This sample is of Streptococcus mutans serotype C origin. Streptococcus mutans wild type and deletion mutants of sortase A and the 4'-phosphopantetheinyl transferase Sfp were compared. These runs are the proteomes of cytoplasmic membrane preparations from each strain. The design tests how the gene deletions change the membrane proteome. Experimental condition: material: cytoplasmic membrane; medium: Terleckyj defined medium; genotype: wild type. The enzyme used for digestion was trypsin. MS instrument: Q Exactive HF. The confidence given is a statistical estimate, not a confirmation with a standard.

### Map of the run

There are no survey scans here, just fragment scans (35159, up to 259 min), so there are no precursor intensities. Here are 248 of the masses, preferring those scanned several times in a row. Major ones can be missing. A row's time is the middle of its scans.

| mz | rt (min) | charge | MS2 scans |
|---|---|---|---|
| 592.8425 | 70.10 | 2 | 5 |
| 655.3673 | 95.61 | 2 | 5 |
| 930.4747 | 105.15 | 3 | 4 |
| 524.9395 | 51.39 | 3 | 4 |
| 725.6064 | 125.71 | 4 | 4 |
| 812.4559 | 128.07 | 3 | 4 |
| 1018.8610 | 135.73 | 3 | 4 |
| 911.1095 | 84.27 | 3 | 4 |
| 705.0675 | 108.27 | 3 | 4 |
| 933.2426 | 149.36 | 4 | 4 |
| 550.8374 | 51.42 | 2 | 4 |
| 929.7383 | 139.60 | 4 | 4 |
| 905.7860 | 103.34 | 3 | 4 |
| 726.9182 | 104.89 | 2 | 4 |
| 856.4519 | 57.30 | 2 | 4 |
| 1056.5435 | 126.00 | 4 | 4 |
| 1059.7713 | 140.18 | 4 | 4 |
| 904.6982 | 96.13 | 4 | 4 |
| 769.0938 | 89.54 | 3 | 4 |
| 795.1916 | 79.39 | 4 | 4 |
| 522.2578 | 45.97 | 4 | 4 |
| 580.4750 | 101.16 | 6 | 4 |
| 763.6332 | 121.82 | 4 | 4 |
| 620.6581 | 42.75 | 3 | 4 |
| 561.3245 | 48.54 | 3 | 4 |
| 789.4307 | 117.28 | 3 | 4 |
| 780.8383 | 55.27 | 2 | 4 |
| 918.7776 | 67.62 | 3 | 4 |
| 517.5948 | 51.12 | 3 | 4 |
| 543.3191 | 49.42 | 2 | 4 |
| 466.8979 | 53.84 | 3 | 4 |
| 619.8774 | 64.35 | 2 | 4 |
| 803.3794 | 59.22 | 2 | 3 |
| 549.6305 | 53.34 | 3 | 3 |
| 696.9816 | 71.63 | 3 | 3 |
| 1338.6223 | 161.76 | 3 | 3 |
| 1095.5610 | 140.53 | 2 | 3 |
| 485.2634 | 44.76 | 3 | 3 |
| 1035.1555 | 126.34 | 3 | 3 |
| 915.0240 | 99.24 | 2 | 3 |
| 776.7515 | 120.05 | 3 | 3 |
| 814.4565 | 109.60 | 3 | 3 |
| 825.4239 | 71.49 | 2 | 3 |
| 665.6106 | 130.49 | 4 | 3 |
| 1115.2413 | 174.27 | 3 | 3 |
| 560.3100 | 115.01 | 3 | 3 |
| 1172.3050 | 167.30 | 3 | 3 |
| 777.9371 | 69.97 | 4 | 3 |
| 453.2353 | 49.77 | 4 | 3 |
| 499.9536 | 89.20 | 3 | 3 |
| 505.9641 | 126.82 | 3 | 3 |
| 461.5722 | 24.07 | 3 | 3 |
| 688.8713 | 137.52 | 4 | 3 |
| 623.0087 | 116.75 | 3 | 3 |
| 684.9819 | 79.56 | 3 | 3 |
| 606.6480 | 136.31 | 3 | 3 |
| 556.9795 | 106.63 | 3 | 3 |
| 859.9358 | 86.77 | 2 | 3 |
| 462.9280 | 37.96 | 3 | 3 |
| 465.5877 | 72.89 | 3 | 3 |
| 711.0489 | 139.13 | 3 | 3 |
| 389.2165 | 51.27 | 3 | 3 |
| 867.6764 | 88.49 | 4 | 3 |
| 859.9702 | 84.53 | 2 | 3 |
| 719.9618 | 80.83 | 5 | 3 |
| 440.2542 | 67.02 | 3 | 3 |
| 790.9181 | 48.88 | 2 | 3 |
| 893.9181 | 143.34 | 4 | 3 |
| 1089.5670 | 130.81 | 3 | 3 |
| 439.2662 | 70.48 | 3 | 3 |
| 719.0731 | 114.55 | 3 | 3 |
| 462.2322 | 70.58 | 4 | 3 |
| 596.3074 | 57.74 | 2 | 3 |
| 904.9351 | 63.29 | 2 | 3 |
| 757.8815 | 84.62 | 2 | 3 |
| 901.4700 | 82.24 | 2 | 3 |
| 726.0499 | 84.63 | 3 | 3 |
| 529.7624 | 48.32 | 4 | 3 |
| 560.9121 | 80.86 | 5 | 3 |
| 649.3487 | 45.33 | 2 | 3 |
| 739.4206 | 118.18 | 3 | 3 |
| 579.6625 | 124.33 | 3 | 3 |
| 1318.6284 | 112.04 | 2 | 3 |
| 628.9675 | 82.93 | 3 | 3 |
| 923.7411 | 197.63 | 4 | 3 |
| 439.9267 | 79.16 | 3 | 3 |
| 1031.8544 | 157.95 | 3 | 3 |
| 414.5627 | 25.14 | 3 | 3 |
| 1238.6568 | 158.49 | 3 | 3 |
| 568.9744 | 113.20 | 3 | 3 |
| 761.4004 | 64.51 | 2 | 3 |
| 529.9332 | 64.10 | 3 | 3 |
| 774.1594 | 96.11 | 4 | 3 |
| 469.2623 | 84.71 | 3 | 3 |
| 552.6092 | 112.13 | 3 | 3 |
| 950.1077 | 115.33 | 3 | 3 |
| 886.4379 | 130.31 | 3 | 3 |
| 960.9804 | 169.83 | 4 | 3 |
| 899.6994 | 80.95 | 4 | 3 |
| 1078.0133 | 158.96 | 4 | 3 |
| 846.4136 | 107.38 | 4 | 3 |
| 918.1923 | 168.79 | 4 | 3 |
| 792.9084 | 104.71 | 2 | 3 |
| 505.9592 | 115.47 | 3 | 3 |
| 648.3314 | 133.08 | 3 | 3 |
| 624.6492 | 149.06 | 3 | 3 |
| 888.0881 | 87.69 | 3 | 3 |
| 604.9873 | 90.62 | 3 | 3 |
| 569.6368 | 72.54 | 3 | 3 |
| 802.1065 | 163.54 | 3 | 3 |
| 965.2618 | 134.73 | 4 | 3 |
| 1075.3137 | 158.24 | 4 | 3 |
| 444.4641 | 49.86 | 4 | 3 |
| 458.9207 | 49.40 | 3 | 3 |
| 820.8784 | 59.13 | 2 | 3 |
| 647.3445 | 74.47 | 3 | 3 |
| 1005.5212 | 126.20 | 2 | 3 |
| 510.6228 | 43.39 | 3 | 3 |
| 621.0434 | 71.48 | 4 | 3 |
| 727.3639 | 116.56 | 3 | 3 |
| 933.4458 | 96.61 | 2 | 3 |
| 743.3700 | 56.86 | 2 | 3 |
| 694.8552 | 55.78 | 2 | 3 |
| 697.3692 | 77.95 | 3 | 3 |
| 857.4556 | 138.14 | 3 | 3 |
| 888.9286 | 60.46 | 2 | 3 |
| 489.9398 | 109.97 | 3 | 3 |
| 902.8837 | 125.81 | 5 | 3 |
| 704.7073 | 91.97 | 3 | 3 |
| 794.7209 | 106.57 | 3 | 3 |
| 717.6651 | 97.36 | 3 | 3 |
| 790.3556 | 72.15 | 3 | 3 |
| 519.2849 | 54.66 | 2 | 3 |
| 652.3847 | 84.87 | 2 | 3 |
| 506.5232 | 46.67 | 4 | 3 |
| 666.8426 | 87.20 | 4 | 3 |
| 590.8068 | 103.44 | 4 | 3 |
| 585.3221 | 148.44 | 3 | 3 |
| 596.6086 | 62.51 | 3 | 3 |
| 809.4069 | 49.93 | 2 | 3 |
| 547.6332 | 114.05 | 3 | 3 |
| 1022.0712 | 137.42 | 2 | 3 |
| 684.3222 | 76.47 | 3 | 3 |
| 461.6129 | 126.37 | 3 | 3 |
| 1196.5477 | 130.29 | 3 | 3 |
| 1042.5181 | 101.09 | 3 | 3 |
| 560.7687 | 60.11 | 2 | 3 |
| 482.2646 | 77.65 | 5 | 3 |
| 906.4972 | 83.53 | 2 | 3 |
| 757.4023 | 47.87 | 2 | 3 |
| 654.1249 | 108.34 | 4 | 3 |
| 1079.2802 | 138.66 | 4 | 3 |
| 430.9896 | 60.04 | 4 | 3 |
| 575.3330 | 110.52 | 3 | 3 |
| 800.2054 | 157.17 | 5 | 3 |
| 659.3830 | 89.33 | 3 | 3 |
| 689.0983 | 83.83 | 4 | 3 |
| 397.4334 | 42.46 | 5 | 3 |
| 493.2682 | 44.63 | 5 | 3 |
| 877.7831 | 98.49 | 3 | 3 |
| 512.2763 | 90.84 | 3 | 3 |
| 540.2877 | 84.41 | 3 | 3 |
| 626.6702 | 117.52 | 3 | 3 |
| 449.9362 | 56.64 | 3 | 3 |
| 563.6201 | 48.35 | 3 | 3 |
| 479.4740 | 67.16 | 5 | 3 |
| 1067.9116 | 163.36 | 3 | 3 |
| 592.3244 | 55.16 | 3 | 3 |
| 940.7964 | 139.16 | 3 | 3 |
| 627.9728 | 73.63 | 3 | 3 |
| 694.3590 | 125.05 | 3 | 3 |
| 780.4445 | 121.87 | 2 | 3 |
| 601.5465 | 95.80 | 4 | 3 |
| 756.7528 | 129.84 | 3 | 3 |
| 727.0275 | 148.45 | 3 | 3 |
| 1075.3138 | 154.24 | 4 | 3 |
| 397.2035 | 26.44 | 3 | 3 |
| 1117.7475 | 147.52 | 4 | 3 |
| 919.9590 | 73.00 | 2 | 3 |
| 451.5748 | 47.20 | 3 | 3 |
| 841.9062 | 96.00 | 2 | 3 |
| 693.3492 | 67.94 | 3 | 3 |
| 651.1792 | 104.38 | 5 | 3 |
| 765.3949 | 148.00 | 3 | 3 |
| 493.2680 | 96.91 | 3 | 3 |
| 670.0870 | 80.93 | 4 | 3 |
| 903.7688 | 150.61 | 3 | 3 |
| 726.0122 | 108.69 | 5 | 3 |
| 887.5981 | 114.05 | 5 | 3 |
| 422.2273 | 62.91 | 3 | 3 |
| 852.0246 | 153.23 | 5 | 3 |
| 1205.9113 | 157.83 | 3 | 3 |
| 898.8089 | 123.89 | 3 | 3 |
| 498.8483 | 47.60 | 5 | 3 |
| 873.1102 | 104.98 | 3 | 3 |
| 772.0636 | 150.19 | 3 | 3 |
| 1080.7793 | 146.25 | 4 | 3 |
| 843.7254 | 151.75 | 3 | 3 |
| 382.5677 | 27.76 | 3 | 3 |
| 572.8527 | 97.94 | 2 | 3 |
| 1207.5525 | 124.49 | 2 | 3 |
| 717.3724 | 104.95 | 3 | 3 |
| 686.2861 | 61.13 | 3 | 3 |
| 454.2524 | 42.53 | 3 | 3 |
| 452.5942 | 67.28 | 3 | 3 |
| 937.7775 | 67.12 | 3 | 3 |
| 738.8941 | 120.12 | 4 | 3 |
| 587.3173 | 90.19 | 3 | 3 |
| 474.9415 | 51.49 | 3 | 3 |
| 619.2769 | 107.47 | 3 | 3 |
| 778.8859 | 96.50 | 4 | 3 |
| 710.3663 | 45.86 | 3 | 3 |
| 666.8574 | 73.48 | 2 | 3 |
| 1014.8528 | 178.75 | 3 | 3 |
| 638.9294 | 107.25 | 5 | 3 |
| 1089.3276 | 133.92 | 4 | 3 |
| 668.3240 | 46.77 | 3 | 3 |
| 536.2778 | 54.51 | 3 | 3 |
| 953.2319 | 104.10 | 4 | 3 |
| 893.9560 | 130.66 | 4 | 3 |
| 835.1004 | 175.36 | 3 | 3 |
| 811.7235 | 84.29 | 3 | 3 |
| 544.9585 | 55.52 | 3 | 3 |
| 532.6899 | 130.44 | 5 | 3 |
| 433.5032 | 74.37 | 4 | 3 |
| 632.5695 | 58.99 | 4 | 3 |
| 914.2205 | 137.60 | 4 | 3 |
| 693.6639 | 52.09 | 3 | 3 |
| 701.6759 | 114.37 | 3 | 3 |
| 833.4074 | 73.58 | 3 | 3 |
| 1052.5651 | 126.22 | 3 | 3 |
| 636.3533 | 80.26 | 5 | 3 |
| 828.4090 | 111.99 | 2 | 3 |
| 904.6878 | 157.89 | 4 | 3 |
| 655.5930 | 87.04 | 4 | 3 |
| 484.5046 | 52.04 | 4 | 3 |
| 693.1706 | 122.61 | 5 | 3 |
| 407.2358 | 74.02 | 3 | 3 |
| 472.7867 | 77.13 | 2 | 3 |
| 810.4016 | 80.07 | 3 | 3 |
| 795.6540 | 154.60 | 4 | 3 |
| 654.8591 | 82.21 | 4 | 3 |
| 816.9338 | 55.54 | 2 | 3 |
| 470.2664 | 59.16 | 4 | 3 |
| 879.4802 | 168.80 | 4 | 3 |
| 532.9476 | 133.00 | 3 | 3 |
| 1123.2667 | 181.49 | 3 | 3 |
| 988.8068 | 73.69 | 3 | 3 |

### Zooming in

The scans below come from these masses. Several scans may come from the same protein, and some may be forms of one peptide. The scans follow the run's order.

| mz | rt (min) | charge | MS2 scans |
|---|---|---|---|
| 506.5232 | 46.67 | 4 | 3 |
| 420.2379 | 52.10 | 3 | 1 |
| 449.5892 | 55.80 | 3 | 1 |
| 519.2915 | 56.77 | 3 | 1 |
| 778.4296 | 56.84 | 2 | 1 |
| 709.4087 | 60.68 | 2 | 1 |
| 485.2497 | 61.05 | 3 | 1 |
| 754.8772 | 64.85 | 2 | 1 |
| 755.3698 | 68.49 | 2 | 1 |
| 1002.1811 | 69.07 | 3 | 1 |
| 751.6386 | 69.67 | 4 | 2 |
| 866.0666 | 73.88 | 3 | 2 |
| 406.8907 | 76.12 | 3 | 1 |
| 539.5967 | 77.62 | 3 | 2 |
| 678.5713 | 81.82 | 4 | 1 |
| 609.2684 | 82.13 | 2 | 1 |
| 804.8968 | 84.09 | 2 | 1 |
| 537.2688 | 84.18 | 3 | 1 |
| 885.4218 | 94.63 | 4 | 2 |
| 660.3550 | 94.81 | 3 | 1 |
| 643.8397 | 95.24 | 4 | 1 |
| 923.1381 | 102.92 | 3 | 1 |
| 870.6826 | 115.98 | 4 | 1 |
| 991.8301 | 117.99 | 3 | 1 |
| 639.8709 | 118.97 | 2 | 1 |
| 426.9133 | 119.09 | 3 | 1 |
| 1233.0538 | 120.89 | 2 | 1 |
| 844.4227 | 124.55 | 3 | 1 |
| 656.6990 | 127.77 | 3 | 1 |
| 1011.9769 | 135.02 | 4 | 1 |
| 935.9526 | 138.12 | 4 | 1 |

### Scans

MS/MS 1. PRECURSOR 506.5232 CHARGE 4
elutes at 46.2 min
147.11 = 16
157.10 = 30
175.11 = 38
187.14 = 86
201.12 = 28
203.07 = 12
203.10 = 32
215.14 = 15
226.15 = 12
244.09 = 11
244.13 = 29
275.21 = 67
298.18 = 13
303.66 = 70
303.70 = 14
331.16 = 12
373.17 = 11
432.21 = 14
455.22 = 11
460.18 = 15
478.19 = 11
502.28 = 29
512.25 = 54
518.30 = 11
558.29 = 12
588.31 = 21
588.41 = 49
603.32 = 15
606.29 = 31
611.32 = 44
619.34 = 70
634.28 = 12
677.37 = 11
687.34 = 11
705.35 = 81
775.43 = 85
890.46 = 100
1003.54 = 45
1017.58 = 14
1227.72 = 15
Annotated peaks: 147.11 -> y1, 275.21 -> y2, 518.30 -> y4, 619.34 -> y5, 775.43 -> y7, 890.46 -> y8, 1003.54 -> y9, 502.28 -> y9²⁺, 603.32 -> y11²⁺, 558.29 -> b6, 705.35 -> b7, 687.34 -> b7-H2O, 157.10 -> internal-GV, 175.11 -> internal-TT-CO, 187.14 -> internal-IT-CO, 201.12 -> internal-VT, 203.10 -> internal-TT, 215.14 -> internal-IT, 244.09 -> internal-QD, 244.13 -> internal-DK, 373.17 -> internal-DGVT
Putative IDs:
* VKESGGFITTIDGVTQDKK (very strong)

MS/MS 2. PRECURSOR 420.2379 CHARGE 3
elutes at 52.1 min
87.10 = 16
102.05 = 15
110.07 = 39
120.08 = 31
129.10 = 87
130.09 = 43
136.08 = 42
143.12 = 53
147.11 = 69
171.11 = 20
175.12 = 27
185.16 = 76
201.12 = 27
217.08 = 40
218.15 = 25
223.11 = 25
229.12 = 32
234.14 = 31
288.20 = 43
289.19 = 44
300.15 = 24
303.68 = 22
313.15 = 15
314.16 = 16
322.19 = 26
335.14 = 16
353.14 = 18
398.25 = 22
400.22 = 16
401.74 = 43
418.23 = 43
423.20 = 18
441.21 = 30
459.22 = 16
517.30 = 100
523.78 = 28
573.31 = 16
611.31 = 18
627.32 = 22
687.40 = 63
Annotated peaks: 147.11 -> y1, 218.15 -> y2, 289.19 -> y3, 418.23 -> y4, 517.30 -> y5, 687.40 -> y7, 459.22 -> b5, 129.10 -> y1-H2O, 130.09 -> y1-NH3, 201.12 -> y2-NH3, 400.22 -> y4-H2O, 441.21 -> b5-H2O, 611.31 -> b7-H2O, 300.15 -> internal-VEA, 102.05 -> Imm-E
Putative IDs:
* QGTTALGIVEAAK (very strong)

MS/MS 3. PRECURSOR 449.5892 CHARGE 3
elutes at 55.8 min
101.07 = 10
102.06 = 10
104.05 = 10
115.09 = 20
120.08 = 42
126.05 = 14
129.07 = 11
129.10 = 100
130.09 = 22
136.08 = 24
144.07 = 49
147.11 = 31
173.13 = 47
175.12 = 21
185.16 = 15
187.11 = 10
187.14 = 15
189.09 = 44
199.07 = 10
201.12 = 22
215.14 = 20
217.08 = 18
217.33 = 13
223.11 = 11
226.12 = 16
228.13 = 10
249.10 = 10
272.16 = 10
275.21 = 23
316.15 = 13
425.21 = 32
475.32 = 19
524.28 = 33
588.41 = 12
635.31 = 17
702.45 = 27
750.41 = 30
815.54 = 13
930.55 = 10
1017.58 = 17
Annotated peaks: 147.11 -> y1, 275.21 -> y2, 475.32 -> y4, 588.41 -> y5, 702.45 -> y6, 815.54 -> y7, 930.55 -> y8, 1017.58 -> y9, 217.08 -> b2, 129.10 -> y1-H2O, 130.09 -> y1-NH3, 199.07 -> b2-H2O, 189.09 -> a2, 316.15 -> internal-LSD
Putative IDs:
* DTLSDINLSIKK (very strong)

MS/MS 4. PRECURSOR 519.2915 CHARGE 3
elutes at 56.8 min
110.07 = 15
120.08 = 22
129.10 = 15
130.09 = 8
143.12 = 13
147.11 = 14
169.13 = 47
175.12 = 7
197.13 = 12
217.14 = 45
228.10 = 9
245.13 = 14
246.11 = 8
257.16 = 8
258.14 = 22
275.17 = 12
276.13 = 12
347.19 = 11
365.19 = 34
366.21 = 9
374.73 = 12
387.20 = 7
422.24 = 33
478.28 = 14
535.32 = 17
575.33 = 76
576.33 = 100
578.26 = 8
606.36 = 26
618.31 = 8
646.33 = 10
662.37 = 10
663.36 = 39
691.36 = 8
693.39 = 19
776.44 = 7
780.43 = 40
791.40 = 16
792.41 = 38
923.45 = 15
Annotated peaks: 147.11 -> y1, 275.17 -> y2, 422.24 -> y3, 535.32 -> y4, 606.36 -> y5, 693.39 -> y6, 780.43 -> y7, 365.19 -> b3, 478.28 -> b4, 663.36 -> b6, 776.44 -> b7, 129.10 -> y1-H2O, 130.09 -> y1-NH3, 257.16 -> y2-H2O, 258.14 -> y2-NH3, 646.33 -> b6-NH3, 228.10 -> internal-SSA-H2O, 246.11 -> internal-SSA, 110.07 -> Imm-H, 120.08 -> Imm-F
Putative IDs:
* LNHIQGISSAIFQK (very strong)

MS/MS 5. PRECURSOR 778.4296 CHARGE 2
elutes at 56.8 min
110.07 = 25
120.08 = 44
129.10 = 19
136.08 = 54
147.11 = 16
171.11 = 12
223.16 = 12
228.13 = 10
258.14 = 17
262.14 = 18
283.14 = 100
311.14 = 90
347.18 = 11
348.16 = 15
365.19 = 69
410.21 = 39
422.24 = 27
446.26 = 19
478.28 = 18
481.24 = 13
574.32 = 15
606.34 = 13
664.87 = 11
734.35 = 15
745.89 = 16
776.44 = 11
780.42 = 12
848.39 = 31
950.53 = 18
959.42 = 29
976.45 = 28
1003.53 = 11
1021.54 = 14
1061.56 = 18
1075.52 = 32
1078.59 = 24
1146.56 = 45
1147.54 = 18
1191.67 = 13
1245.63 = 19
Same neutral mass as scan 4, at another charge and at about the same time. The peaks in common include that scan's b3, b4, b7, y1, y3 and y7.
Annotated peaks: 147.11 -> y1, 422.24 -> y3, 780.42 -> y7, 950.53 -> y9, 1078.59 -> y10, 1191.67 -> y11, 664.87 -> y12²⁺, 228.13 -> b2, 365.19 -> b3, 478.28 -> b4, 776.44 -> b7, 1021.54 -> b10, 129.10 -> y1-H2O, 258.14 -> y2-NH3, 1061.56 -> y10-NH3, 347.18 -> b3-H2O, 348.16 -> b3-NH3, 1003.53 -> b10-H2O, 110.07 -> Imm-H, 120.08 -> Imm-F
Putative IDs:
* LNHIQGISSAIFQK (very strong)
Probable co-eluting peptide: YFVAVQNC(cam)GAALDK (2+, m/z 778.38): 262.14 -> y2, 311.14 -> b2, 410.21 -> b3, 446.26 -> y4, 481.24 -> b4, 574.32 -> y6, 734.35 -> y7, 848.39 -> y8, 976.45 -> y9, 1075.52 -> y10, 1146.56 -> y11, 1245.63 -> y12

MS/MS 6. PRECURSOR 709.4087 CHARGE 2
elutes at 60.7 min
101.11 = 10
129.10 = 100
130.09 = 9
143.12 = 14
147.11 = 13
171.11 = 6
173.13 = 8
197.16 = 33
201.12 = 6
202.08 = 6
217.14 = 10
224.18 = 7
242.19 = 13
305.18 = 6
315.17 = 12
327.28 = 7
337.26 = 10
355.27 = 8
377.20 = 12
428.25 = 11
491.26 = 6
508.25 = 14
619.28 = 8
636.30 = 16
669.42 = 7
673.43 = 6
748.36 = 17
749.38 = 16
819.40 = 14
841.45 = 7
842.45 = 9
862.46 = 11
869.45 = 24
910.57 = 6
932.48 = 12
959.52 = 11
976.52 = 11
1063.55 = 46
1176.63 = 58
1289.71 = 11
Annotated peaks: 147.11 -> y1, 377.20 -> y3, 508.25 -> y4, 636.30 -> y5, 749.38 -> y6, 862.46 -> y7, 976.52 -> y8, 1063.55 -> y9, 1176.63 -> y10, 1289.71 -> y11, 242.19 -> b2, 355.27 -> b3, 910.57 -> b8, 129.10 -> y1-H2O, 130.09 -> y1-NH3, 619.28 -> y5-NH3, 224.18 -> b2-H2O, 337.26 -> b3-H2O, 101.11 -> a1, 327.28 -> a3, 173.13 -> internal-IS-CO, 201.12 -> internal-IS, 202.08 -> internal-SN, 315.17 -> internal-ISN, 428.25 -> internal-IISN
Putative IDs:
* KIISNLLQMTEK (very strong)

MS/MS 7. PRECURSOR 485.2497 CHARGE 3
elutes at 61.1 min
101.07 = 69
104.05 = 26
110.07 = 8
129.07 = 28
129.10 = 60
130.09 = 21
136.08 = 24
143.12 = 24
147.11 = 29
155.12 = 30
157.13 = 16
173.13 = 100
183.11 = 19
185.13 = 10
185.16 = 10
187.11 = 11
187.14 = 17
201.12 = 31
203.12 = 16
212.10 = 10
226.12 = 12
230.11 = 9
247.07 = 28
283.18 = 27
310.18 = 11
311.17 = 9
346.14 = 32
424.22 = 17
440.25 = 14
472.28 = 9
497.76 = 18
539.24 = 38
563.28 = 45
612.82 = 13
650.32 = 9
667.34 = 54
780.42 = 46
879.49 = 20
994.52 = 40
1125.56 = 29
Annotated peaks: 147.11 -> y1, 310.18 -> y2, 424.22 -> y3, 539.24 -> y4, 667.34 -> y5, 780.42 -> y6, 879.49 -> y7, 440.25 -> y7²⁺, 994.52 -> y8, 497.76 -> y8²⁺, 1125.56 -> y9, 563.28 -> y9²⁺, 612.82 -> y10²⁺, 129.07 -> b2, 230.11 -> b3, 129.10 -> y1-H2O, 130.09 -> y1-NH3, 650.32 -> y5-NH3, 212.10 -> b3-H2O, 311.17 -> b4-H2O, 101.07 -> a2, 173.13 -> internal-TV-CO, 183.11 -> internal-TV-H2O, 201.12 -> internal-TV, 247.07 -> internal-MD, 346.14 -> internal-VMD, 104.05 -> Imm-M, 136.08 -> Imm-Y
Putative IDs:
* GATVMDVLKDNYK (very strong)

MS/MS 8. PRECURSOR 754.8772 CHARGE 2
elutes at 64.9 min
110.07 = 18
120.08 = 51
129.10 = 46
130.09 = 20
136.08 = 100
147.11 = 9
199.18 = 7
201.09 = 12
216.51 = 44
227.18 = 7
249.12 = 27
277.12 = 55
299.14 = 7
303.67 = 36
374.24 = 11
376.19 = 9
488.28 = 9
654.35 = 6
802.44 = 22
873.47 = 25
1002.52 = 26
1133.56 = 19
Annotated peaks: 147.11 -> y1, 374.24 -> y4, 802.44 -> y9, 873.47 -> y10, 1002.52 -> y11, 1133.56 -> y12, 277.12 -> b2, 376.19 -> b3, 129.10 -> y1-H2O, 130.09 -> y1-NH3, 249.12 -> a2, 201.09 -> internal-EA, 120.08 -> Imm-F
Putative IDs:
* FEVMEASANGVGGLK (very strong)

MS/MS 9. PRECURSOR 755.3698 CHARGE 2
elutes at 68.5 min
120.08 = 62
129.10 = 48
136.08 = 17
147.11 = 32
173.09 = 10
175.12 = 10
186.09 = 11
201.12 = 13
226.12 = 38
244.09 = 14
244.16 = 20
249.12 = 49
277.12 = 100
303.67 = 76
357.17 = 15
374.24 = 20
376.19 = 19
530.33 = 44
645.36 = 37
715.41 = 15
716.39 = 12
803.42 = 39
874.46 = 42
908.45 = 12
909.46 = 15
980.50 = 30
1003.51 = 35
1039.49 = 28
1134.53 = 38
Compared with scan 8, the neutral mass is about 0.99 Da heavier. Recurring here: scan 8's b2, b3, y1 and y4. Shifted by that mass: that scan's y9 to 803.42, y10 to 874.46, y11 to 1003.51.
Annotated peaks: 147.11 -> y1, 374.24 -> y4, 530.33 -> y6, 645.36 -> y7, 716.39 -> y8, 803.42 -> y9, 874.46 -> y10, 1003.51 -> y11, 277.12 -> b2, 376.19 -> b3, 129.10 -> y1-H2O, 249.12 -> a2, 244.09 -> internal-AN(deam)G, 120.08 -> Imm-F
Putative IDs:
* FEVMEASAN(deam)GVGGLK (very strong)

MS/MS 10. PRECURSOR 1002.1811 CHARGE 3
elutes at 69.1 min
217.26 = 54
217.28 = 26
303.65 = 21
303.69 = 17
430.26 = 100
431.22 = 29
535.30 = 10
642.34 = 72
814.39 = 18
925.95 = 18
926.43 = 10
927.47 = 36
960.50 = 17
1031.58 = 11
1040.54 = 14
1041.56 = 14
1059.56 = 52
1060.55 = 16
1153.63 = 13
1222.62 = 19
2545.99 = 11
Annotated peaks: 430.26 -> y4, 642.34 -> y6, 814.39 -> y8, 927.47 -> y9, 1040.54 -> y10, 1153.63 -> y11, 535.30 -> b4, 431.22 -> b6²⁺, 960.50 -> b7, 1059.56 -> b8, 1222.62 -> b9, 925.95 -> b15²⁺, 1041.56 -> b8-H2O
Putative IDs:
* RLQHYYVVYGSQNNQLIIGDPDPSVK picked at isotope +1 (moderate)
* RLQHYYVVYGSQN(deam)NQLIIGDPDPSVK (very weak)
The 1 Da shift has two readings: isotope or deamidation.

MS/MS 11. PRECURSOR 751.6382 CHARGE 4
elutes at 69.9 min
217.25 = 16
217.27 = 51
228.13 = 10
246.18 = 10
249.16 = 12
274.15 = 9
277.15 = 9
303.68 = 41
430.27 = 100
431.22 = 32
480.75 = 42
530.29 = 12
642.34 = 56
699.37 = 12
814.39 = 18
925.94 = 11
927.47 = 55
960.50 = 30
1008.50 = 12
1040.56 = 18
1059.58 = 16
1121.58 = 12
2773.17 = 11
Annotated peaks: 246.18 -> y2, 430.27 -> y4, 642.34 -> y6, 814.39 -> y8, 927.47 -> y9, 1040.56 -> y10, 431.22 -> b6²⁺, 960.50 -> b7, 480.75 -> b7²⁺, 530.29 -> b8²⁺, 925.94 -> b15²⁺
Putative IDs:
* RLQHYYVVYGSQNNQLIIGDPDPSVK (strong)

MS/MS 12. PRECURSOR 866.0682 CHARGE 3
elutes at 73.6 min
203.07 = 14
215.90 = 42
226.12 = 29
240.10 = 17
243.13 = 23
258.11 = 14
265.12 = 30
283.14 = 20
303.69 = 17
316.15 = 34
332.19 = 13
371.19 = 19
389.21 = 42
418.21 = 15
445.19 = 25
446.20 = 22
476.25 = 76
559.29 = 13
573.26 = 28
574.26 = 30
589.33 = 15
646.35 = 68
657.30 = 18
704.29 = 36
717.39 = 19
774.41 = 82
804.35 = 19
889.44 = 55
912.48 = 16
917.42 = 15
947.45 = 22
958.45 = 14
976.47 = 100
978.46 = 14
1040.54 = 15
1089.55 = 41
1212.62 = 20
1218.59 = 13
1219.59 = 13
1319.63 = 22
Annotated peaks: 332.19 -> y3, 389.21 -> y4, 476.25 -> y5, 589.33 -> y6, 646.35 -> y7, 717.39 -> y8, 774.41 -> y9, 889.44 -> y10, 976.47 -> y11, 1089.55 -> y12, 1218.59 -> y13, 1319.63 -> y14, 203.07 -> b2, 316.15 -> b3, 445.19 -> b4, 573.26 -> b5, 704.29 -> b6, 958.45 -> y11-H2O, 226.12 -> internal-PQ, 240.10 -> internal-EQ-H2O, 243.13 -> internal-IE, 258.11 -> internal-EQ, 283.14 -> internal-PQG, 371.19 -> internal-IEQ, 446.20 -> internal-PQGY, 574.26 -> internal-PQGYQ, 1219.59 -> y13+i
Putative IDs:
* SDIEQMPQGYQTELSDGAGISGGQK (very strong)

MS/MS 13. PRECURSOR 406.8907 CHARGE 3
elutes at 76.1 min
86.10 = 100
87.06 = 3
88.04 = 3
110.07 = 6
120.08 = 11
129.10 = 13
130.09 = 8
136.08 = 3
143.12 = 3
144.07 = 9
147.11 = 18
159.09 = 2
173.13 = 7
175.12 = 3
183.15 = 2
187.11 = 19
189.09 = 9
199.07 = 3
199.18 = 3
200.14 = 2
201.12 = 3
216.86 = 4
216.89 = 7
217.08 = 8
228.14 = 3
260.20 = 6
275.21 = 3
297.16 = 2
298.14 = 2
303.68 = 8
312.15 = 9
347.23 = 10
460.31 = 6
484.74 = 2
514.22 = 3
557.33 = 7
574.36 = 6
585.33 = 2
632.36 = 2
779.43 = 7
Relative to scan 3, this peptide measures about 128.10 Da lighter. Recurring here: scan 3's b2 and y1. Moved by the same mass: that scan's y4 to 347.23 (y3 here), y5 to 460.31 (y4 here), y6 to 574.36 (y5 here).
Annotated peaks: 147.11 -> y1, 260.20 -> y2, 347.23 -> y3, 460.31 -> y4, 574.36 -> y5, 217.08 -> b2, 129.10 -> y1-H2O, 130.09 -> y1-NH3, 557.33 -> y5-NH3, 199.07 -> b2-H2O, 312.15 -> b3-H2O, 514.22 -> b5-H2O, 88.04 -> a1, 189.09 -> a2, 173.13 -> internal-LS-CO, 200.14 -> internal-IN-CO, 201.12 -> internal-LS, 228.14 -> internal-IN, 86.10 -> Imm-L/I, 87.06 -> Imm-N
Putative IDs:
* DTLSDINLSIK (very strong)

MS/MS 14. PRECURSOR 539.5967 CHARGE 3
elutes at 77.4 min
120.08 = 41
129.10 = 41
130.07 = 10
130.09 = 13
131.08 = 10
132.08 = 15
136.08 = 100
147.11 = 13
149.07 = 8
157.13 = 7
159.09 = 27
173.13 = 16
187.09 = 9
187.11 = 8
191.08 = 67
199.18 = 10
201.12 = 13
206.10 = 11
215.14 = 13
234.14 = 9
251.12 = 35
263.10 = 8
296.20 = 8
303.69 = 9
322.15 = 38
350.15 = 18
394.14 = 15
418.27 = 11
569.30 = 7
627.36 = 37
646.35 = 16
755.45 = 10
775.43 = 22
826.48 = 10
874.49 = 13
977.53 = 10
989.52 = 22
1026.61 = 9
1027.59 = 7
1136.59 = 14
Annotated peaks: 147.11 -> y1, 234.14 -> y2, 418.27 -> y4, 775.43 -> y7, 874.49 -> y8, 989.52 -> y9, 1136.59 -> y10, 350.15 -> b2, 129.10 -> y1-H2O, 130.09 -> y1-NH3, 201.12 -> y4-NH3²⁺, 322.15 -> a2, 263.10 -> internal-FD, 394.14 -> internal-MFD, 120.08 -> Imm-F, 136.08 -> Imm-Y, 159.09 -> Imm-W
Putative IDs:
* YWMFDVNDKLASK (very strong)

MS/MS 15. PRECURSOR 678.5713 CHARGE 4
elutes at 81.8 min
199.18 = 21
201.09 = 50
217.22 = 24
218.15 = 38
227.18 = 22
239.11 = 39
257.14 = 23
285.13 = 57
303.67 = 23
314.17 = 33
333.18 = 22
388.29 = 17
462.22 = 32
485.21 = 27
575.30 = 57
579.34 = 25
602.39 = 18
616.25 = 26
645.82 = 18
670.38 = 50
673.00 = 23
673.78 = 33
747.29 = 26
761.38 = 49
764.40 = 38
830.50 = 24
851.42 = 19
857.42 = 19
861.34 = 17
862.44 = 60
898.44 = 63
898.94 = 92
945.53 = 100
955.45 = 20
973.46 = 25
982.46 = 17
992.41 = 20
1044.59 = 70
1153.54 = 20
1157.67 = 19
Annotated peaks: 218.15 -> y2, 333.18 -> y3, 462.22 -> y4, 575.30 -> y5, 761.38 -> y6, 1153.54 -> y9, 285.13 -> b2, 485.21 -> b4, 616.25 -> b5, 747.29 -> b6, 861.34 -> b7, 673.78 -> b11²⁺, 973.46 -> y8-NH3, 257.14 -> a2
Putative IDs:
* HFAEMMNNKNEVIYQTWLEDAK (very strong)
Probable co-eluting peptide: EALVDDIVDKIK (2+, m/z 679.39): 201.09 -> b2, 314.17 -> b3, 388.29 -> y3, 602.39 -> y5, 830.50 -> y7, 945.53 -> y8, 1044.59 -> y9, 1157.67 -> y10

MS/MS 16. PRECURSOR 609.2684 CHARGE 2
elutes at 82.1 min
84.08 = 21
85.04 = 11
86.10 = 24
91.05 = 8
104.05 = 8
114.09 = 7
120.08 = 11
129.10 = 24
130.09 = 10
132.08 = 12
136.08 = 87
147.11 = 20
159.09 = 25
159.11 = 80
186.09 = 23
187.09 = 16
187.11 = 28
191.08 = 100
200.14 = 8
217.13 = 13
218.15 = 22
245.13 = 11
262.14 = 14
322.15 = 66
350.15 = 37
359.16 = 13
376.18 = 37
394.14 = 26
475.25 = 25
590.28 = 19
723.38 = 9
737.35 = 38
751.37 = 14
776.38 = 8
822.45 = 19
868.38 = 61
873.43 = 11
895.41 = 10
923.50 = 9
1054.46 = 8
Against scan 14, the neutral mass is about 399.25 Da lighter. Recurring here: that scan's b2 and y1. Moved by the same mass: that scan's y7 to 376.18 (y3 here), y8 to 475.25 (y4 here), y9 to 590.28 (y5 here), y10 to 737.35 (y6 here).
Annotated peaks: 147.11 -> y1, 262.14 -> y2, 376.18 -> y3, 475.25 -> y4, 590.28 -> y5, 737.35 -> y6, 868.38 -> y7, 1054.46 -> y8, 350.15 -> b2, 129.10 -> y1-H2O, 130.09 -> y1-NH3, 359.16 -> y3-NH3, 322.15 -> a2, 394.14 -> internal-MFD, 84.08 -> Imm-K-NH3, 104.05 -> Imm-M, 120.08 -> Imm-F, 136.08 -> Imm-Y, 159.09 -> Imm-W
Putative IDs:
* YWMFDVNDK (very strong)

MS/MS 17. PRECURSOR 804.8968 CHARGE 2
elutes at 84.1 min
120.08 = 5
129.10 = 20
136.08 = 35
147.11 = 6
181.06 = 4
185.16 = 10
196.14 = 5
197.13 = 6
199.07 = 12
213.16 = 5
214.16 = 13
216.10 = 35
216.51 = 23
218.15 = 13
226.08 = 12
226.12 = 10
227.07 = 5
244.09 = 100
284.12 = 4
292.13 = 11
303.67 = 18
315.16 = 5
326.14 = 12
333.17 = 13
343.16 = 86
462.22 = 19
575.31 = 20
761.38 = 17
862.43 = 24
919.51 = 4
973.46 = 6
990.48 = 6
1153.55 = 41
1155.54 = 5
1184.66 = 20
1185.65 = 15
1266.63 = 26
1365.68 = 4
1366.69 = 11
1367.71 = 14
Compared with scan 15, this peptide measures about 1102.48 Da lighter. The peaks in common include scan 15's y2, y3, y4, y5, y6 and y9.
Annotated peaks: 147.11 -> y1, 218.15 -> y2, 333.17 -> y3, 462.22 -> y4, 575.31 -> y5, 761.38 -> y6, 862.43 -> y7, 990.48 -> y8, 1153.55 -> y9, 1266.63 -> y10, 244.09 -> b2, 343.16 -> b3, 129.10 -> y1-H2O, 973.46 -> y8-NH3, 226.08 -> b2-H2O, 227.07 -> b2-NH3, 326.14 -> b3-NH3, 216.10 -> a2, 315.16 -> a3, 185.16 -> internal-VI-CO, 213.16 -> internal-VI, 292.13 -> internal-YQ, 136.08 -> Imm-Y
Putative IDs:
* NEVIYQTWLEDAK (very strong)

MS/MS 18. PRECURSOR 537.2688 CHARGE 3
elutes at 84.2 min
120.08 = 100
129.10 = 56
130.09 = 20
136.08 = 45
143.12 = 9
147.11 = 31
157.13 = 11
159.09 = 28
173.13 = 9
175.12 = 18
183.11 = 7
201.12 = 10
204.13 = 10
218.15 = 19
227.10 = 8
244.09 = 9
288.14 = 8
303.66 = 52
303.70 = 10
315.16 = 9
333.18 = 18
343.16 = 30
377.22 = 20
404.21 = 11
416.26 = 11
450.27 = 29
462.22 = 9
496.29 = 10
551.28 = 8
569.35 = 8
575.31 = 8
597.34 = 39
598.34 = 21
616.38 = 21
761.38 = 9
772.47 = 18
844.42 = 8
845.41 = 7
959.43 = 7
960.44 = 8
Annotated peaks: 147.11 -> y1, 218.15 -> y2, 333.18 -> y3, 462.22 -> y4, 575.31 -> y5, 761.38 -> y6, 244.09 -> b2, 343.16 -> b3, 129.10 -> y1-H2O, 130.09 -> y1-NH3, 201.12 -> y2-NH3, 844.42 -> y7-H2O, 845.41 -> y7-NH3, 315.16 -> a3, 136.08 -> Imm-Y, 159.09 -> Imm-W
Putative IDs:
* NEVIYQTWLEDAK picked at isotope +1 (very strong)

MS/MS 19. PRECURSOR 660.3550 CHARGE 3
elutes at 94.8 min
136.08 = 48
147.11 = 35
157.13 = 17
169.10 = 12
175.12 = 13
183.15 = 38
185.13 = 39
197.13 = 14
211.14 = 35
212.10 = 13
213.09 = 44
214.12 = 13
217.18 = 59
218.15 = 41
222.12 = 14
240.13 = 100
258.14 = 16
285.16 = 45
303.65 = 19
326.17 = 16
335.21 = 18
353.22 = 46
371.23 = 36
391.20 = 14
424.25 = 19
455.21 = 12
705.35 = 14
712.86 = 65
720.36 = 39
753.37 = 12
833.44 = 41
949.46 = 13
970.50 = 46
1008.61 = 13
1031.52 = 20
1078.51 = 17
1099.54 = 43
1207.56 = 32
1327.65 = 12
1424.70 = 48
Annotated peaks: 147.11 -> y1, 218.15 -> y2, 720.36 -> y6, 833.44 -> y7, 970.50 -> y8, 1099.54 -> y9, 1327.65 -> y11, 1424.70 -> y12, 712.86 -> y12²⁺, 258.14 -> b2, 371.23 -> b3, 240.13 -> b2-H2O, 353.22 -> b3-H2O, 424.25 -> b4-H2O, 157.13 -> internal-LA-CO, 183.15 -> internal-LP-CO, 185.13 -> internal-LA, 211.14 -> internal-LP, 213.09 -> internal-PD, 455.21 -> internal-PDIE, 705.35 -> internal-PDIEHL
Putative IDs:
* EKLALPDIEHLMLEEAK (very strong)

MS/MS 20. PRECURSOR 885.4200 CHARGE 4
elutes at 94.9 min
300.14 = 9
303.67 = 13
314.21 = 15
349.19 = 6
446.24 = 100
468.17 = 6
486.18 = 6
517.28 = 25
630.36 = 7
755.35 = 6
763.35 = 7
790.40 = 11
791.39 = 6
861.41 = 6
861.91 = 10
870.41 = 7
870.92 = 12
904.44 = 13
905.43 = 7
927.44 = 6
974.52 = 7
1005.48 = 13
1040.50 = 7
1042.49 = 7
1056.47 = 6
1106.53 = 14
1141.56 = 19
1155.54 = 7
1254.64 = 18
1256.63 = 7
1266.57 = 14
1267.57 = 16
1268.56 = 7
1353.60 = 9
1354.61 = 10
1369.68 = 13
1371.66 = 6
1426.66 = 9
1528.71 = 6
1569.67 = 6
Annotated peaks: 349.19 -> y3, 446.24 -> y4, 517.28 -> y5, 630.36 -> y6, 904.44 -> y8, 1005.48 -> y9, 1106.53 -> y10, 1266.57 -> y11, 1353.60 -> y12, 314.21 -> b3, 790.40 -> b7, 1042.49 -> b9, 1141.56 -> b10, 1254.64 -> b11, 1369.68 -> b12, 870.41 -> b16-H2O²⁺, 870.92 -> b16-NH3²⁺, 300.14 -> internal-APM, 1267.57 -> y11+i, 1354.61 -> y12+i
Putative IDs:
* TIVFNTNHDVLDGTETVISGASC(cam)TTNC(cam)LAPMAK picked at isotope +1 (strong)

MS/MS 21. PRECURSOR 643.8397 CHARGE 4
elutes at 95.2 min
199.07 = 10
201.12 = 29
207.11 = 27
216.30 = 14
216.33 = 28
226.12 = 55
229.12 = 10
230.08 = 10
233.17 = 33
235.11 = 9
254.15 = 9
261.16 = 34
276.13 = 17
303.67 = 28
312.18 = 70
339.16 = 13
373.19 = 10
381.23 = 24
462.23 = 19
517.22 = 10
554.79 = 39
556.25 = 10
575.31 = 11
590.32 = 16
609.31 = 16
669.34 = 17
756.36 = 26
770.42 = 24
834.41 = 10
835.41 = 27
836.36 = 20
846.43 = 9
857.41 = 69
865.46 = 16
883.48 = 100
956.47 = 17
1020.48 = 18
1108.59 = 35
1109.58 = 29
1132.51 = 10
Annotated peaks: 381.23 -> y3, 883.48 -> y7, 1108.59 -> y9, 554.79 -> y9²⁺, 590.32 -> y10²⁺, 276.13 -> b2, 836.36 -> b7, 1020.48 -> b9
Putative IDs:
* FQSEWTGLAIFLAPQPNYKPHK (strong)

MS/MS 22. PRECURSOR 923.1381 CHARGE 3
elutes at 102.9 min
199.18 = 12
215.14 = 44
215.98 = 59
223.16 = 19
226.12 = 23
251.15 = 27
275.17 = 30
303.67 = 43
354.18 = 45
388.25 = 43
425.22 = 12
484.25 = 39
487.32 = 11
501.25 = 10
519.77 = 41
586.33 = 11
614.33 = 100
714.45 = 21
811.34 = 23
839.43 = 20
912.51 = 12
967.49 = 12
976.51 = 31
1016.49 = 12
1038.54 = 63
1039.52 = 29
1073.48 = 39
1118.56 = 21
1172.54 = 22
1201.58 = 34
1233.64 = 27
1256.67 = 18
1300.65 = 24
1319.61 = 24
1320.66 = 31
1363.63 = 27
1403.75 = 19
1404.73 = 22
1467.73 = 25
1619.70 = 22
Annotated peaks: 275.17 -> y3, 388.25 -> y4, 487.32 -> y5, 714.45 -> y7, 976.51 -> y9, 1233.64 -> y12, 1320.66 -> y13, 1467.73 -> y14, 251.15 -> b2, 501.25 -> b4, 614.33 -> b5, 839.43 -> b7, 967.49 -> b8, 484.25 -> b8²⁺, 1038.54 -> b9, 519.77 -> b9²⁺, 1201.58 -> b10, 1300.65 -> b11, 912.51 -> y9-CH4SO, 1256.67 -> y13-CH4SO, 1403.75 -> y14-CH4SO, 223.16 -> a2, 586.33 -> a5, 226.12 -> internal-PQ, 354.18 -> internal-PQQ
Putative IDs:
* HISYLPQQAYVFSGSIM(ox)DNLVLGAK (very strong)
Probable co-eluting peptide: IIGNEFVYVFDDEASK (2+, m/z 923.45): 811.34 -> y7, 1073.48 -> y9, 1172.54 -> y10, 1319.61 -> y11

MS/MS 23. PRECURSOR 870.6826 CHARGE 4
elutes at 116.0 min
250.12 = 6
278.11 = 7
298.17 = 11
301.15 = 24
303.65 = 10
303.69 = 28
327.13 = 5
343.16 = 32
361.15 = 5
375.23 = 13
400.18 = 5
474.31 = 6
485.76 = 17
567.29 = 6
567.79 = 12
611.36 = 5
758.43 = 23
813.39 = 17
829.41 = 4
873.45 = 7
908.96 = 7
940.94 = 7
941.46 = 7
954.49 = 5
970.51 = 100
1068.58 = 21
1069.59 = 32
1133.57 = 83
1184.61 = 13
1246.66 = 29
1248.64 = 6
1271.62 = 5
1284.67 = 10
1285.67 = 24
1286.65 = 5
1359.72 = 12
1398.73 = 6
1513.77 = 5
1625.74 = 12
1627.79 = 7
Annotated peaks: 375.23 -> y3, 474.31 -> y4, 611.36 -> y5, 758.43 -> y6, 873.45 -> y7, 970.51 -> y8, 485.76 -> y8²⁺, 1133.57 -> y9, 567.29 -> y9²⁺, 1246.66 -> y10, 908.96 -> y16²⁺, 301.15 -> b3, 1513.77 -> y13-NH3, 250.12 -> internal-NY-CO, 278.11 -> internal-NY, 400.18 -> internal-LN(deam)GN
Putative IDs:
* SVNYTATQLENTIDLN(deam)GNGNLIYPDFHVSIR (weak)
* SVNYTATQLENTIDLNGN(deam)GNLIYPDFHVSIR (weak)
* SVNYTATQLENTIDLNGNGN(deam)LIYPDFHVSIR (very weak)

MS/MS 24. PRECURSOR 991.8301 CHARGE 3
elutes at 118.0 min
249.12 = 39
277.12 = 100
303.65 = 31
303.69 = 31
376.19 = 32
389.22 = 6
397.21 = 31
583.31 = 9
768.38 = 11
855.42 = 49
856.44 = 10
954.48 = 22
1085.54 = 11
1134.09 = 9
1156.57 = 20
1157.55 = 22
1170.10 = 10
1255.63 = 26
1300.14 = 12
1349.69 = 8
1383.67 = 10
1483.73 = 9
Annotated peaks: 397.21 -> y3, 583.31 -> y5, 768.38 -> y7, 855.42 -> y8, 954.48 -> y9, 1085.54 -> y10, 1156.57 -> y11, 1255.63 -> y12, 1483.73 -> y14, 1134.09 -> y23²⁺, 277.12 -> b2, 376.19 -> b3, 249.12 -> a2
Putative IDs:
* FEVMEASANGVGGLKEVVAMVSGQSVYSK (strong)

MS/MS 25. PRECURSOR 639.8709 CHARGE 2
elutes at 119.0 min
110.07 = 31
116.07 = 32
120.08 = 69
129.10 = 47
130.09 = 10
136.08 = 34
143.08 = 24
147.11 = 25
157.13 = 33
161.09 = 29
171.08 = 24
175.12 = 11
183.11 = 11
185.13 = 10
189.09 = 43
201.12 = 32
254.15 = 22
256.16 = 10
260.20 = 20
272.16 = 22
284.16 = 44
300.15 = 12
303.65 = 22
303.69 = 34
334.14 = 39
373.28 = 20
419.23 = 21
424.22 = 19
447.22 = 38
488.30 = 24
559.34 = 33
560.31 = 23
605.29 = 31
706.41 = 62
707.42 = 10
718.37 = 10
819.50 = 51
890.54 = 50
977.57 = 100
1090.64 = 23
Annotated peaks: 147.11 -> y1, 260.20 -> y2, 373.28 -> y3, 488.30 -> y4, 559.34 -> y5, 706.41 -> y6, 819.50 -> y7, 890.54 -> y8, 977.57 -> y9, 1090.64 -> y10, 189.09 -> b2, 129.10 -> y1-H2O, 130.09 -> y1-NH3, 171.08 -> b2-H2O, 284.16 -> b3-H2O, 161.09 -> a2, 157.13 -> internal-AI-CO, 183.11 -> internal-IS-H2O, 185.13 -> internal-AI, 201.12 -> internal-IS, 254.15 -> internal-ISA-H2O, 272.16 -> internal-ISA, 300.15 -> internal-ADI, 334.14 -> internal-FAD, 419.23 -> internal-SAIF, 447.22 -> internal-IFAD, 120.08 -> Imm-F
Putative IDs:
* STISAIFADILK (very strong)

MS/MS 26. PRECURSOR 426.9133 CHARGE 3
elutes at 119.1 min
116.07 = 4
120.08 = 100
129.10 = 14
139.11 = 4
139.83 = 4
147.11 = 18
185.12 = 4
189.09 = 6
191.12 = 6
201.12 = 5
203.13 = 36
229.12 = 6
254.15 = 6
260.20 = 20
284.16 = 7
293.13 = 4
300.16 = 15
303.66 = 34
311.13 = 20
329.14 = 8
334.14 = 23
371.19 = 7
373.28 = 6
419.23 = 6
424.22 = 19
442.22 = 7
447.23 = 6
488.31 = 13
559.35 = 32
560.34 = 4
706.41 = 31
The same neutral mass as scan 25, at another charge and at about the same time. Recurring here: scan 25's b2, y1, y2, y3, y4, y5 and y6.
Annotated peaks: 147.11 -> y1, 260.20 -> y2, 373.28 -> y3, 488.31 -> y4, 559.35 -> y5, 706.41 -> y6, 189.09 -> b2, 129.10 -> y1-H2O, 284.16 -> b3-H2O, 371.19 -> b4-H2O, 442.22 -> b5-H2O, 201.12 -> internal-IS, 229.12 -> internal-DI, 300.16 -> internal-ADI, 334.14 -> internal-FAD, 419.23 -> internal-SAIF, 447.23 -> internal-IFAD, 120.08 -> Imm-F
Putative IDs:
* STISAIFADILK (very strong)

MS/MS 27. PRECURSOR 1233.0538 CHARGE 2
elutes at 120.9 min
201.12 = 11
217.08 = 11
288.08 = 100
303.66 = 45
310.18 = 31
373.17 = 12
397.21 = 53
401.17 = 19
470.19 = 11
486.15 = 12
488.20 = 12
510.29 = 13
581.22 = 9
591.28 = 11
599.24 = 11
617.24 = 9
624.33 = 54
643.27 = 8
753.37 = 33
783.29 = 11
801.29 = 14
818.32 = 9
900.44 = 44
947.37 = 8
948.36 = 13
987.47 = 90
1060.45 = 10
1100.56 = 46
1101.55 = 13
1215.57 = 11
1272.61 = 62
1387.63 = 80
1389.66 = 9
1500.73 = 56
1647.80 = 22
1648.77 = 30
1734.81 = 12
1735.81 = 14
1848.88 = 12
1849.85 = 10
Annotated peaks: 310.18 -> y2, 397.21 -> y3, 510.29 -> y4, 624.33 -> y5, 753.37 -> y6, 900.44 -> y7, 987.47 -> y8, 1100.56 -> y9, 1215.57 -> y10, 1272.61 -> y11, 1387.63 -> y12, 1500.73 -> y13, 1647.80 -> y14, 1734.81 -> y15, 1848.88 -> y16, 288.08 -> b3, 401.17 -> b4, 488.20 -> b5, 617.24 -> b6, 818.32 -> b8, 470.19 -> b5-H2O, 599.24 -> b6-H2O, 801.29 -> b8-NH3, 947.37 -> b9-H2O, 948.36 -> b9-NH3, 1060.45 -> b10-H2O, 373.17 -> a4, 201.12 -> internal-LS, 217.08 -> internal-SE, 1735.81 -> y15+i
Putative IDs:
* DGDLSENSFLDGDISFENLSYK (very strong)

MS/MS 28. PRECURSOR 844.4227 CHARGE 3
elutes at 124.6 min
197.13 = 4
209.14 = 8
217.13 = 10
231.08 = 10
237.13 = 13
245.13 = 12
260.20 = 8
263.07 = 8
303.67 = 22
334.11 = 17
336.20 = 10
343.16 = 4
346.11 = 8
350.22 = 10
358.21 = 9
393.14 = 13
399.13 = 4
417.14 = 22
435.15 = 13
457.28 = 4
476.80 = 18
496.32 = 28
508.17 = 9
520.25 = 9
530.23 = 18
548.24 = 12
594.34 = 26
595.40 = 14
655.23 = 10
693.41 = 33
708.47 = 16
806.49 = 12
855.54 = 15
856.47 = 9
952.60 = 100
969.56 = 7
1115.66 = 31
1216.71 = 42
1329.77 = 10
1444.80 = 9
Annotated peaks: 260.20 -> y2, 496.32 -> y4, 708.47 -> y6, 855.54 -> y7, 952.60 -> y8, 476.80 -> y8²⁺, 1115.66 -> y9, 1216.71 -> y10, 334.11 -> b3, 435.15 -> b4, 548.24 -> b5, 417.14 -> b4-H2O, 530.23 -> b5-H2O, 520.25 -> a5, 209.14 -> internal-VH-CO, 217.13 -> internal-PF-CO, 237.13 -> internal-VH, 245.13 -> internal-PF, 263.07 -> internal-DM(ox), 336.20 -> internal-VHV, 343.16 -> internal-NDL, 350.22 -> internal-IVH, 358.21 -> internal-PFI, 393.14 -> internal-DYN, 457.28 -> internal-PFIV, 508.17 -> internal-DYND, 594.34 -> internal-PFIVH, 693.41 -> internal-PFIVHV
Putative IDs:
* ADM(ox)TLFDYNDLTYPFIVHVIK (very strong)

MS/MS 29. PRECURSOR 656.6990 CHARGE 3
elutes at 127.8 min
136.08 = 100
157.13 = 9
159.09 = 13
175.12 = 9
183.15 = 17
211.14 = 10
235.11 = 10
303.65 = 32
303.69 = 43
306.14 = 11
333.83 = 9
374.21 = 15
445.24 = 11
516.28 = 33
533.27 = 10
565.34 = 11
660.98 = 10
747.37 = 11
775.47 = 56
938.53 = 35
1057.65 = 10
Annotated peaks: 565.34 -> y5, 775.47 -> y7, 938.53 -> y8, 235.11 -> b2, 533.27 -> b6, 747.37 -> b8, 183.15 -> internal-PI-CO, 211.14 -> internal-PI, 306.14 -> internal-YAA, 374.21 -> internal-IYP, 445.24 -> internal-PIYA, 516.28 -> internal-PIYAA, 136.08 -> Imm-Y
Putative IDs:
* FSGGALVDLGIYPIYAAIK (strong)

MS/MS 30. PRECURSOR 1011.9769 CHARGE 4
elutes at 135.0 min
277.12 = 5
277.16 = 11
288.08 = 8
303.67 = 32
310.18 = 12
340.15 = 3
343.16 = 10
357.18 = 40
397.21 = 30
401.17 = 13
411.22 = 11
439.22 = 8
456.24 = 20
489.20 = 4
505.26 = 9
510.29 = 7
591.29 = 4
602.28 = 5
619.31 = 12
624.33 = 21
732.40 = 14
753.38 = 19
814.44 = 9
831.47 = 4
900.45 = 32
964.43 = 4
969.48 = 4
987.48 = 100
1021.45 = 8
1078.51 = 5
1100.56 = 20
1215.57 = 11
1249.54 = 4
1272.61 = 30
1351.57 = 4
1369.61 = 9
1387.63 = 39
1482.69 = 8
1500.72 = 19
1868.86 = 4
Against scan 27, the neutral mass is about 1579.79 Da heavier. Shared peaks include scan 27's y6, y7, y8, y9, y10, y11, y12 and y13.
Annotated peaks: 310.18 -> y2, 397.21 -> y3, 510.29 -> y4, 624.33 -> y5, 753.38 -> y6, 900.45 -> y7, 987.48 -> y8, 1100.56 -> y9, 1215.57 -> y10, 1272.61 -> y11, 1387.63 -> y12, 1500.72 -> y13, 357.18 -> b3, 456.24 -> b4, 619.31 -> b5, 732.40 -> b6, 831.47 -> b7, 969.48 -> y8-H2O, 1369.61 -> y12-H2O, 1482.69 -> y13-H2O, 340.15 -> b3-NH3, 439.22 -> b4-NH3, 602.28 -> b5-NH3, 814.44 -> b7-NH3, 277.16 -> internal-YL, 288.08 -> internal-DGD, 343.16 -> internal-NEV, 401.17 -> internal-DGDL, 505.26 -> internal-EVYL
Putative IDs:
* LNEVYLVESEFEKDGDLSENSFLDGDISFENLSYK (very strong)

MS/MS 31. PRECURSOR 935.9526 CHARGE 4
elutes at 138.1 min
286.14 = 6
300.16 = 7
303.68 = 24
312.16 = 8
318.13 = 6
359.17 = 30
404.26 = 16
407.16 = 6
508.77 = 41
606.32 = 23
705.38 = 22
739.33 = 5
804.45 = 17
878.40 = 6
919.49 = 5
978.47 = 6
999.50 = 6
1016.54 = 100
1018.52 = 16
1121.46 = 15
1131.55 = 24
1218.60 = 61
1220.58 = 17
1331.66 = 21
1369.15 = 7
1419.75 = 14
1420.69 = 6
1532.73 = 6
Annotated peaks: 404.26 -> y3, 606.32 -> y5, 705.38 -> y6, 804.45 -> y7, 919.49 -> y8, 1016.54 -> y9, 508.77 -> y9²⁺, 1131.55 -> y10, 1218.60 -> y11, 1331.66 -> y12, 359.17 -> b3, 878.40 -> b7, 999.50 -> y9-NH3, 300.16 -> internal-AVE, 312.16 -> internal-PDV, 407.16 -> internal-YDQ
Putative IDs:
* MNIYDQLQAVEDRYEELGELLSDPDVVSDTKR (strong)

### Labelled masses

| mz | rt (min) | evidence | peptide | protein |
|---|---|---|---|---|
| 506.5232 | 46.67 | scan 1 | VKESGGFITTIDGVTQDKK | DUF4430 domain-containing protein (A0AAX1K5N0) |
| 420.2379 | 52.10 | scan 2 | QGTTALGIVEAAK | Peptide cleavage/export ABC transporter (A0AAX1K0V4) |
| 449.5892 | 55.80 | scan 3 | DTLSDINLSIKK | Peptide cleavage/export ABC transporter (A0AAX1K0V4) |
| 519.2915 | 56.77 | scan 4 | LNHIQGISSAIFQK | Gfo/Idh/MocA family oxidoreductase (A0AAX1K433) |
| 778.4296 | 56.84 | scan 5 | LNHIQGISSAIFQK | Gfo/Idh/MocA family oxidoreductase (A0AAX1K433) |
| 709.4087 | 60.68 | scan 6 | KIISNLLQMTEK | Peptide cleavage/export ABC transporter (A0AAX1K0V4) |
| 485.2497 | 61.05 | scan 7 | GATVMDVLKDNYK | DUF4430 domain-containing protein (A0AAX1K5N0) |
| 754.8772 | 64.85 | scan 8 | FEVMEASANGVGGLK | prfA |
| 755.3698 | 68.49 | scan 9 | FEVMEASAN(deam)GVGGLK | prfA |
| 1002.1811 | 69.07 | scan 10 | RLQHYYVVYGSQNNQLIIGDPDPSVK picked at isotope +1 (uncertain) | Peptide cleavage/export ABC transporter (A0AAX1K0V4), if the peptide is right |
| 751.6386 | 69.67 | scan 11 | RLQHYYVVYGSQNNQLIIGDPDPSVK | Peptide cleavage/export ABC transporter (A0AAX1K0V4) |
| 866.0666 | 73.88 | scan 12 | SDIEQMPQGYQTELSDGAGISGGQK | Peptide cleavage/export ABC transporter (A0AAX1K0V4) |
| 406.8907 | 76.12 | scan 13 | DTLSDINLSIK | Peptide cleavage/export ABC transporter (A0AAX1K0V4) |
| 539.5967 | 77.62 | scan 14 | YWMFDVNDKLASK | DUF4430 domain-containing protein (A0AAX1K5N0) |
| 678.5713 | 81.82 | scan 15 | HFAEMMNNKNEVIYQTWLEDAK | Gfo/Idh/MocA family oxidoreductase (A0AAX1K433) |
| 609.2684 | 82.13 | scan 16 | YWMFDVNDK | DUF4430 domain-containing protein (A0AAX1K5N0) |
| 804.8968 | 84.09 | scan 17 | NEVIYQTWLEDAK | Gfo/Idh/MocA family oxidoreductase (A0AAX1K433) |
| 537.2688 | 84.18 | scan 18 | NEVIYQTWLEDAK picked at isotope +1 | Gfo/Idh/MocA family oxidoreductase (A0AAX1K433) |
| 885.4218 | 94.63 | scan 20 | TIVFNTNHDVLDGTETVISGASC(cam)TTNC(cam)LAPMAK picked at isotope +1 | gapC |
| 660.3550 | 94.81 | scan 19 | EKLALPDIEHLMLEEAK | Gfo/Idh/MocA family oxidoreductase (A0AAX1K433) |
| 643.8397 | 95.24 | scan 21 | FQSEWTGLAIFLAPQPNYKPHK | Peptide cleavage/export ABC transporter (A0AAX1K0V4) |
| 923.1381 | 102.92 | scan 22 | HISYLPQQAYVFSGSIM(ox)DNLVLGAK | Peptide cleavage/export ABC transporter (A0AAX1K0V4) |
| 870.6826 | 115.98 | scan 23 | SVNYTATQLENTIDLN(deam)GNGNLIYPDFHVSIR (uncertain) | Gfo/Idh/MocA family oxidoreductase (A0AAX1K433) |
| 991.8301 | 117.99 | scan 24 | FEVMEASANGVGGLKEVVAMVSGQSVYSK | prfA |
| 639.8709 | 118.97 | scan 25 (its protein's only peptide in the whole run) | STISAIFADILK | Chorismate mutase (A0AAX1K3H8) (rests on one peptide) |
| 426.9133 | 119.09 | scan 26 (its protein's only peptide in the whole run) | STISAIFADILK | Chorismate mutase (A0AAX1K3H8) (rests on one peptide) |
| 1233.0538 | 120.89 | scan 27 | DGDLSENSFLDGDISFENLSYK | Peptide cleavage/export ABC transporter (A0AAX1K0V4) |
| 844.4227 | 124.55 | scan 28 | ADM(ox)TLFDYNDLTYPFIVHVIK | Peptide cleavage/export ABC transporter (A0AAX1K0V4) |
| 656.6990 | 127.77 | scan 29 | FSGGALVDLGIYPIYAAIK | Gfo/Idh/MocA family oxidoreductase (A0AAX1K433) |
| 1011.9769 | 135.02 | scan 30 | LNEVYLVESEFEKDGDLSENSFLDGDISFENLSYK | Peptide cleavage/export ABC transporter (A0AAX1K0V4) |
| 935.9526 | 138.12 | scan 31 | MNIYDQLQAVEDRYEELGELLSDPDVVSDTKR | prfA |

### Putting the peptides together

- Scans 1, 7, 14 and 16: 4 peptides of DUF4430 domain-containing protein (IGS65_004505, A0AAX1K5N0). These scans cover residues 58-89 and 93-105 of its 129 residues.
- Scans 2, 3, 6, 11, 12, 13, 21, 22, 27, 28 and 30: 11 peptides of Peptide cleavage/export ABC transporter (IGS65_006450, A0AAX1K0V4). These scans cover residues 91-103, 114-134, 137-162, 171-192, 502-536, 542-553, 603-627, 646-670 and 702-713 of its 760 residues. Scan 10 may belong here too.
- Scans 4, 5, 15, 17, 18, 19, 23 and 29: 6 peptides of Gfo/Idh/MocA family oxidoreductase (IGS65_001655, A0AAX1K433). These scans cover residues 170-188, 195-225, 247-260 and 266-304 of its 326 residues.
- Scans 8, 9, 24 and 31: 3 peptides of Peptide chain release factor 1 (prfA, Q8DU64). These scans cover residues 1-32 and 148-176 of its 359 residues.